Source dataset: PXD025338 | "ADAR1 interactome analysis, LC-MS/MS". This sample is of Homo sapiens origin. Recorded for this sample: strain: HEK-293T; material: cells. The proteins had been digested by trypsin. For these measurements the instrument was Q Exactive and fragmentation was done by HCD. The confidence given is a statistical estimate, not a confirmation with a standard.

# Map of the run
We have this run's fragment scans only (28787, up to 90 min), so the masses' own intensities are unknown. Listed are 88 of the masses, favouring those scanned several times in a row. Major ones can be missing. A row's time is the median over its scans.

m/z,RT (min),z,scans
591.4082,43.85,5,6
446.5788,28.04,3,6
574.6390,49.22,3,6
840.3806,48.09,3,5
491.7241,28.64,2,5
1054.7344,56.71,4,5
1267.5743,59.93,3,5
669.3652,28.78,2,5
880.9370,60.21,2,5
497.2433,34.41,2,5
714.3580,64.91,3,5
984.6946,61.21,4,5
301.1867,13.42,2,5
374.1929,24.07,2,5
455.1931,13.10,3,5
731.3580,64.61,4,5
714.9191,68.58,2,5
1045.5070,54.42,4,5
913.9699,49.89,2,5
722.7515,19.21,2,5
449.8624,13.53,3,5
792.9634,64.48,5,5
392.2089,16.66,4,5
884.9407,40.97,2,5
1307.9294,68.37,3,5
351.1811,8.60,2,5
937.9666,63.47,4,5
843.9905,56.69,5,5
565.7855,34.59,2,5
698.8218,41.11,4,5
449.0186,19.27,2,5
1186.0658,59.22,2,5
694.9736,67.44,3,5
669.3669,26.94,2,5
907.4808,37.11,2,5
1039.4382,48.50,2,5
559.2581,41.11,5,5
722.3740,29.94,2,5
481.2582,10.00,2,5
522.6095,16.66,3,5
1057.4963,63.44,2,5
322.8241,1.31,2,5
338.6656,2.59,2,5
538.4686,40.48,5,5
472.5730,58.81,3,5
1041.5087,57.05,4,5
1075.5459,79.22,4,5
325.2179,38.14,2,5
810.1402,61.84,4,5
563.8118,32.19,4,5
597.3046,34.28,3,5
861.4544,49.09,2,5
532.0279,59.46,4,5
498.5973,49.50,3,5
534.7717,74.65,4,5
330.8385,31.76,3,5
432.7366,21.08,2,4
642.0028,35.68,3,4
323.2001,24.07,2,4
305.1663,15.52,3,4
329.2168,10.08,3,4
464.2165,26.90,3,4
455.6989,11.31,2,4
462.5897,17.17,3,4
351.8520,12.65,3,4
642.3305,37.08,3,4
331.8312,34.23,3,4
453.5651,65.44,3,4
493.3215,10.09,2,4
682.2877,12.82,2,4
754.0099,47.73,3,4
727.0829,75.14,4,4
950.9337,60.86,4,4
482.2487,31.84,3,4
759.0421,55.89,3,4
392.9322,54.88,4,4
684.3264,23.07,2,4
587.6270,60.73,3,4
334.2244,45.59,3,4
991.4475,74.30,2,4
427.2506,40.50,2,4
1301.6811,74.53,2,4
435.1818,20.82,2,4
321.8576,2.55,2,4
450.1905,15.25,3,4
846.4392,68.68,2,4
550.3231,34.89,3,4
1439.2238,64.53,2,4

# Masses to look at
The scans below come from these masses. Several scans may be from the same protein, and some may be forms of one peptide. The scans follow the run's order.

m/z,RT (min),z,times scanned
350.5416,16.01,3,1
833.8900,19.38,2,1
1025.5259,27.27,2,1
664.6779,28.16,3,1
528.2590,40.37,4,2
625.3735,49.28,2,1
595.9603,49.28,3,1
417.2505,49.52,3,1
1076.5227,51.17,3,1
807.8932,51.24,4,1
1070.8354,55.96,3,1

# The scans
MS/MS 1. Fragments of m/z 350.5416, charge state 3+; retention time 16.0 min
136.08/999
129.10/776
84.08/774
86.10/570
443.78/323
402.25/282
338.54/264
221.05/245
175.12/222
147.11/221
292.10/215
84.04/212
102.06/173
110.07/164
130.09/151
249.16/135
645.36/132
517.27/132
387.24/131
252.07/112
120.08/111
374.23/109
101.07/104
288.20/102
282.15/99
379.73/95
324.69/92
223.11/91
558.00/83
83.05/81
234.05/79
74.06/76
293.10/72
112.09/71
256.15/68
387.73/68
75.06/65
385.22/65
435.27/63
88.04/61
Fragment matches:
- Imm-Y, 136.08
- y1-H2O, 129.10
- Imm-K-NH3, 84.08
- Imm-L/I, 86.10
- y7(2+), 443.78
- y1, 147.11
- Imm-Q-NH3, 84.04
- y1-NH3, 130.09
- Imm-Q, 101.07
- b4(2+), 282.15
- y6(2+), 379.73
- y1(2+), 74.06
- Imm-R-NH3, 112.09
- int RDL, 385.22
- y7-NH3(2+), 435.27
- Imm-D, 88.04
Sequences that fit:
1. YKRDLVQK (98%)
Protein: E3 ubiquitin-protein ligase SMURF2 (SMURF2, Q9HAU4)

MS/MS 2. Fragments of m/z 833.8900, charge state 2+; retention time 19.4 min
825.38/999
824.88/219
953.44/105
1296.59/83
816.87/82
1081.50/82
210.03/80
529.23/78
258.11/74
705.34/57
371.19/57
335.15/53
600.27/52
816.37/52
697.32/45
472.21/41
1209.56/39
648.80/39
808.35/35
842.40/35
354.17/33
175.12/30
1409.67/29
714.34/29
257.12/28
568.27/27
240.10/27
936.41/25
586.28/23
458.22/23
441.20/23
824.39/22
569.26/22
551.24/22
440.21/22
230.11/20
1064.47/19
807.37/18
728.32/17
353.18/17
Fragment matches:
- y7, 825.38
- precursor-H2O(2+), 824.88
- y8, 953.44
- y11, 1296.59
- y9, 1081.50
- y4, 529.23
- b2, 258.11
- y12(2+), 705.34
- b3, 371.19
- y2, 335.15
- y5, 600.27
- b6-NH3, 697.32
- y3, 472.21
- y10, 1209.56
- y11(2+), 648.80
- y7-NH3, 808.35
- b7, 842.40
- b3-NH3, 354.17
- y1, 175.12
- y12, 1409.67
- b6, 714.34
- int QQ, 257.12
- b5-H2O, 568.27
- b2-H2O, 240.10
- y8-NH3, 936.41
- b5, 586.28
- b4, 458.22
- b4-NH3, 441.20
- b7-H2O, 824.39
- b5-NH3, 569.26
- b4-H2O, 440.21
- a2, 230.11
- y9-NH3, 1064.47
- y6, 728.32
- b3-H2O, 353.18
Sequences that fit:
1. QELSQQQPQAGHC[Carbamidomethyl]R (99%)
Protein: E3 ubiquitin-protein ligase SMURF2 (SMURF2, Q9HAU4)

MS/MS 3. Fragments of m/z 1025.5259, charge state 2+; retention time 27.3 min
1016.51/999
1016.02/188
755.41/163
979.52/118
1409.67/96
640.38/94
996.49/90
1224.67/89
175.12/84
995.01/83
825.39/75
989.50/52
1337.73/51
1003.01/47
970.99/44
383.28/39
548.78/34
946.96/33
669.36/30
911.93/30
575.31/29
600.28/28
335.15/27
Fragment matches:
- precursor-NH3(2+), 1016.51
- precursor-H2O(2+), 1016.02
- y12, 1409.67
- b5, 640.38
- b10, 1224.67
- y1, 175.12
- y7, 825.39
- b3, 383.28
- y15(2+), 911.93
- y5, 600.28
- y2, 335.15
Sequences that fit:
1. ILRQELSQQQPQAGHC[Carbamidomethyl]R with an M+1 precursor (90%)
Protein: E3 ubiquitin-protein ligase SMURF2 (SMURF2, Q9HAU4)

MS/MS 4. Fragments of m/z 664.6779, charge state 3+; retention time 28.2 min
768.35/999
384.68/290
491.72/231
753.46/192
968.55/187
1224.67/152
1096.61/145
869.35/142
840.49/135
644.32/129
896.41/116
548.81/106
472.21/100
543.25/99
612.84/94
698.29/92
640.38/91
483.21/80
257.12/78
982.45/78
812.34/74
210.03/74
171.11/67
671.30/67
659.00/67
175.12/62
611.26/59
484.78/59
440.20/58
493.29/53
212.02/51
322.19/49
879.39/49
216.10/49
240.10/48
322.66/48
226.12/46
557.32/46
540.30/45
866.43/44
Fragment matches:
- y7, 768.35
- y7(2+), 384.68
- b6, 753.46
- b8, 968.55
- b10, 1224.67
- b9, 1096.61
- b7, 840.49
- y8, 896.41
- b9(2+), 548.81
- y4, 472.21
- y5, 543.25
- b10(2+), 612.84
- b5, 640.38
- int QQ, 257.12
- y6, 671.30
- precursor-NH3(3+), 659.00
- y1, 175.12
- b8(2+), 484.78
- y8-NH3(2+), 440.20
- y8-NH3, 879.39
- int SQ, 216.10
- int QP, 226.12
- b9-NH3(2+), 540.30
Sequences that fit:
1. ILRQELSQQQPQAGHCR (99%)
Protein: E3 ubiquitin-protein ligase SMURF2 (SMURF2, Q9HAU4)

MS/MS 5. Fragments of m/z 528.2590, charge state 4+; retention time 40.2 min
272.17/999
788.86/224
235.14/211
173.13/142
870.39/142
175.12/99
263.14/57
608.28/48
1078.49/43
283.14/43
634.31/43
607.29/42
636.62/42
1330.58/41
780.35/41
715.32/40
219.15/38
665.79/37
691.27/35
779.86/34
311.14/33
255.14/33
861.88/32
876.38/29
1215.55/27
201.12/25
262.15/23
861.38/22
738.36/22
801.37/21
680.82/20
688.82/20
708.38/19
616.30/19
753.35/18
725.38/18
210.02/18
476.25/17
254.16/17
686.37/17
Fragment matches:
- y2, 272.17
- a2, 235.14
- y1, 175.12
- b2, 263.14
- int YF-CO, 283.14
- int YF, 311.14
- y2-NH3, 255.14
- b12(2+), 738.36
- y13(2+), 801.37
- y2-H2O, 254.16
Sequences that fit:
1. VYFVDHNNRTTQFTDPR (90%)
Protein: E3 ubiquitin-protein ligase SMURF2 (SMURF2, Q9HAU4)

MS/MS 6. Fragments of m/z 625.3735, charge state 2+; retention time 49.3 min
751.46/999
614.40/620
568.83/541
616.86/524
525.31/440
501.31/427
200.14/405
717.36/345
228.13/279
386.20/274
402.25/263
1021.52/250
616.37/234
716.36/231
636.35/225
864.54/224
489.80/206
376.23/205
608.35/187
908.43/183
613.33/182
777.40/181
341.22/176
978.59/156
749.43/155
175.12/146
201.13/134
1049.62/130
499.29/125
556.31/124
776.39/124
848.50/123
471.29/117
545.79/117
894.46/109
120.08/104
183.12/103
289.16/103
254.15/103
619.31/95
Fragment matches:
- y6, 751.46
- y10(2+), 568.83
- precursor-NH3(2+), 616.86
- y9(2+), 525.31
- y4, 501.31
- b4, 386.20
- y3, 402.25
- precursor-H2O(2+), 616.37
- b6, 636.35
- y7, 864.54
- y8(2+), 489.80
- y6(2+), 376.23
- a6, 608.35
- y8, 978.59
- b7, 749.43
- b2, 201.13
- y9, 1049.62
- b5, 499.29
- b8, 848.50
- a5, 471.29
- y2, 289.16
- b3-H2O, 254.15
- b6-NH3, 619.31
Sequences that fit:
1. LSANLHLVLNR (99%)
Protein: E3 ubiquitin-protein ligase SMURF2 (SMURF2, Q9HAU4)
Another precursor seems to contribute: NILMYGPPGTGK (2+), giving b2 228.13, b3 341.22, y6 556.31, y7 613.33, y8 776.39

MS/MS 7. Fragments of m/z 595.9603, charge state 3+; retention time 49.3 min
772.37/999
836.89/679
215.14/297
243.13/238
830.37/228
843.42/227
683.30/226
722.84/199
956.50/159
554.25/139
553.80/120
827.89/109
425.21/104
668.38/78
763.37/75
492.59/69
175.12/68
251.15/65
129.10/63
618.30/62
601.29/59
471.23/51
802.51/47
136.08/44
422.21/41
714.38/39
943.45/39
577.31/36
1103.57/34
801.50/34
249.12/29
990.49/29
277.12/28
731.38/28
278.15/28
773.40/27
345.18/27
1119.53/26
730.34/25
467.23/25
Fragment matches:
- y12(2+), 772.37
- y13(2+), 836.89
- a2, 215.14
- b2, 243.13
- y6, 830.37
- b7, 843.42
- y5, 683.30
- y11(2+), 722.84
- b8, 956.50
- y13-H2O(2+), 827.89
- y3, 425.21
- y12-H2O(2+), 763.37
- y1, 175.12
- Imm-Y, 136.08
- b7(2+), 422.21
- b6, 714.38
- y7, 943.45
- b9, 1103.57
- int FE-CO, 249.12
- int FE, 277.12
Sequences that fit:
1. IEVSREEIFEESYR (99%)
Protein: E3 ubiquitin-protein ligase SMURF2 (SMURF2, Q9HAU4) (or a close relative)

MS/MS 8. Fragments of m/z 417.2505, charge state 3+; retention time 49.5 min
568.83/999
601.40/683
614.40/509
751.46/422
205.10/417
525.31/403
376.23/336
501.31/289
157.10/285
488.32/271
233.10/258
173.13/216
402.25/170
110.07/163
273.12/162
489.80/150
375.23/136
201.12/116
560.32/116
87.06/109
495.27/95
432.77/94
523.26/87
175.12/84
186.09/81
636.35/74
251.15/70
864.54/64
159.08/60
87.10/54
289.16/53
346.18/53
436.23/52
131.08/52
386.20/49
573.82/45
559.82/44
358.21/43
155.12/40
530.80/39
Same neutral mass as scan 6, at another charge and at about the same time. The peaks in common include that scan's y3, y4, y6, y6(2+), y7, y8(2+), y9(2+) and y10(2+).
Fragment matches:
- y10(2+), 568.83
- y5, 614.40
- y6, 751.46
- y9(2+), 525.31
- y6(2+), 376.23
- y4, 501.31
- a2, 173.13
- y3, 402.25
- Imm-H, 110.07
- int SAN, 273.12
- y8(2+), 489.80
- b2, 201.12
- y10-NH3(2+), 560.32
- Imm-N, 87.06
- y7(2+), 432.77
- y1, 175.12
- int AN, 186.09
- b6, 636.35
- int LH, 251.15
- y7, 864.54
- int SA, 159.08
- y2, 289.16
- int ANLH, 436.23
- int SA-CO, 131.08
- b4, 386.20
- y10-H2O(2+), 559.82
- a4, 358.21
Sequences that fit:
1. LSANLHLVLNR (99%)
Protein: E3 ubiquitin-protein ligase SMURF2 (SMURF2, Q9HAU4)

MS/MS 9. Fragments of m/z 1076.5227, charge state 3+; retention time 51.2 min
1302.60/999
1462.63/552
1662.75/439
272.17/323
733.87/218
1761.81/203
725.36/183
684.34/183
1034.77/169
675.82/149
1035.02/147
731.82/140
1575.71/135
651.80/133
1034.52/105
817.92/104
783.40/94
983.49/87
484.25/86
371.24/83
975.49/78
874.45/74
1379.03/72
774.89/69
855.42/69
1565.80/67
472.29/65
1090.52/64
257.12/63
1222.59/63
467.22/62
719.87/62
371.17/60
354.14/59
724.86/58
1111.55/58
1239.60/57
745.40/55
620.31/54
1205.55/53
Fragment matches:
- y11, 1302.60
- y12, 1462.63
- y14, 1662.75
- y2, 272.17
- b12(2+), 733.87
- y15, 1761.81
- b12-NH3(2+), 725.36
- b11(2+), 684.34
- b11-NH3(2+), 675.82
- y12(2+), 731.82
- y13, 1575.71
- y11(2+), 651.80
- b14-H2O(2+), 817.92
- b13(2+), 783.40
- b8, 983.49
- b4, 484.25
- y3, 371.24
- y8, 975.49
- y7, 874.45
- b13-NH3(2+), 774.89
- b13, 1565.80
- y4, 472.29
- y9, 1090.52
- int QQ, 257.12
- b10-NH3, 1222.59
- b4-NH3, 467.22
- b3, 371.17
- b3-NH3, 354.14
- b12-H2O(2+), 724.86
- b9, 1111.55
- b10, 1239.60
- y6, 745.40
- b10(2+), 620.31
- y10, 1205.55
Sequences that fit:
1. QNQLKDQQQQQVVSLC[Carbamidomethyl]PDDTEC[Carbamidomethyl]LTVPR (99%)
Protein: E3 ubiquitin-protein ligase SMURF2 (SMURF2, Q9HAU4)

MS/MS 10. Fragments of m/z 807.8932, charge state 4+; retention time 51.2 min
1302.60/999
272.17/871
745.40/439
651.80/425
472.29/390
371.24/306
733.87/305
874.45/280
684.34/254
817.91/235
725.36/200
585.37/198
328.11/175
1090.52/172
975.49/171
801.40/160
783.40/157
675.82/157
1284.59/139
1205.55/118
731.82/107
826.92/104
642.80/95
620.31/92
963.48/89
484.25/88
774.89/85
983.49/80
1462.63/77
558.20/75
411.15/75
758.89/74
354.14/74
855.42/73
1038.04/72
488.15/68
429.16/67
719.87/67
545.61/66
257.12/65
Fragment matches:
- y11, 1302.60
- y2, 272.17
- y6, 745.40
- y11(2+), 651.80
- y4, 472.29
- y3, 371.24
- b12(2+), 733.87
- y7, 874.45
- b11(2+), 684.34
- b14-H2O(2+), 817.91
- b12-NH3(2+), 725.36
- y5, 585.37
- int PDD, 328.11
- y9, 1090.52
- y8, 975.49
- b13(2+), 783.40
- b11-NH3(2+), 675.82
- y11-H2O, 1284.59
- y10, 1205.55
- y12(2+), 731.82
- b14(2+), 826.92
- y11-H2O(2+), 642.80
- b10(2+), 620.31
- b16(2+), 963.48
- b4, 484.25
- b13-NH3(2+), 774.89
- b8, 983.49
- y12, 1462.63
- int PDDTE, 558.20
- b3-NH3, 354.14
- b7, 855.42
- int C[Carbamidomethyl]PDD, 488.15
- int PDDT, 429.16
- int QQ, 257.12
Sequences that fit:
1. QNQLKDQQQQQVVSLC[Carbamidomethyl]PDDTEC[Carbamidomethyl]LTVPR with an M+1 precursor (99%)
Protein: E3 ubiquitin-protein ligase SMURF2 (SMURF2, Q9HAU4)

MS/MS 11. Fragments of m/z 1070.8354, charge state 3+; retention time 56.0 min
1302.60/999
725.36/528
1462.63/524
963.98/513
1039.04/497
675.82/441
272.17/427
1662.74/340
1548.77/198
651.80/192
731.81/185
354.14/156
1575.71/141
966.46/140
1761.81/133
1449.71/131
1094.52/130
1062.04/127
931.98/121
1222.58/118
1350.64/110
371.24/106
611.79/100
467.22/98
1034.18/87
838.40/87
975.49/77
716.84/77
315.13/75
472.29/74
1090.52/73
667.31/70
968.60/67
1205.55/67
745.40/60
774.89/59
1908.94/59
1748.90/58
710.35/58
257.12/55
Compared with scan 9, this peptide measures about 17.06 Da lighter. Recurring here: scan 9's y10, y11, y11(2+), y12, y12(2+), y13, y14 and y15. Moved by the same mass, divided by the ion's charge: scan 9's b13 to 1548.77, b13(2+) to 774.89.
Fragment matches:
- y11, 1302.60
- b12(2+), 725.36
- y12, 1462.63
- b11(2+), 675.82
- y2, 272.17
- y14, 1662.74
- b13, 1548.77
- y11(2+), 651.80
- y12(2+), 731.81
- b3, 354.14
- y13, 1575.71
- b8, 966.46
- y15, 1761.81
- b12, 1449.71
- b9, 1094.52
- b10, 1222.58
- b11, 1350.64
- y3, 371.24
- b10(2+), 611.79
- b4, 467.22
- b7, 838.40
- y8, 975.49
- b12-NH3(2+), 716.84
- y4, 472.29
- y9, 1090.52
- b11-NH3(2+), 667.31
- y10, 1205.55
- y6, 745.40
- b13(2+), 774.89
- b16, 1908.94
- b15, 1748.90
- b6, 710.35
- int QQ, 257.12
Sequences that fit:
1. [Gln->pyro-Glu]-QNQLKDQQQQQVVSLC[Carbamidomethyl]PDDTEC[Carbamidomethyl]LTVPR (90%)
Protein: E3 ubiquitin-protein ligase SMURF2 (SMURF2, Q9HAU4)

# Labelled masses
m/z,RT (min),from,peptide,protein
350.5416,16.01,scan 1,YKRDLVQK,SMURF2
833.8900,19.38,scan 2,QELSQQQPQAGHC[Carbamidomethyl]R,SMURF2
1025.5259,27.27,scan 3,ILRQELSQQQPQAGHC[Carbamidomethyl]R with an M+1 precursor,SMURF2
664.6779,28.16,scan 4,ILRQELSQQQPQAGHCR,SMURF2
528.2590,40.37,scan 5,VYFVDHNNRTTQFTDPR,SMURF2
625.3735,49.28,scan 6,LSANLHLVLNR,SMURF2
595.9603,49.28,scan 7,IEVSREEIFEESYR,SMURF2 (or a close relative)
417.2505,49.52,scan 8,LSANLHLVLNR,SMURF2
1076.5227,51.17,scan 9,QNQLKDQQQQQVVSLC[Carbamidomethyl]PDDTEC[Carbamidomethyl]LTVPR,SMURF2
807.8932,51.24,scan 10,QNQLKDQQQQQVVSLC[Carbamidomethyl]PDDTEC[Carbamidomethyl]LTVPR with an M+1 precursor,SMURF2
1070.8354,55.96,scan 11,[Gln->pyro-Glu]-QNQLKDQQQQQVVSLC[Carbamidomethyl]PDDTEC[Carbamidomethyl]LTVPR,SMURF2

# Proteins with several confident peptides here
- Scans 1, 2, 3, 4, 5, 6, 7, 8, 9, 10 and 11: 7 peptides of E3 ubiquitin-protein ligase SMURF2 (SMURF2, Q9HAU4). These scans cover residues 313-375 and 378-408 of its 748 residues. 1 of the peptides could also come from a close relative.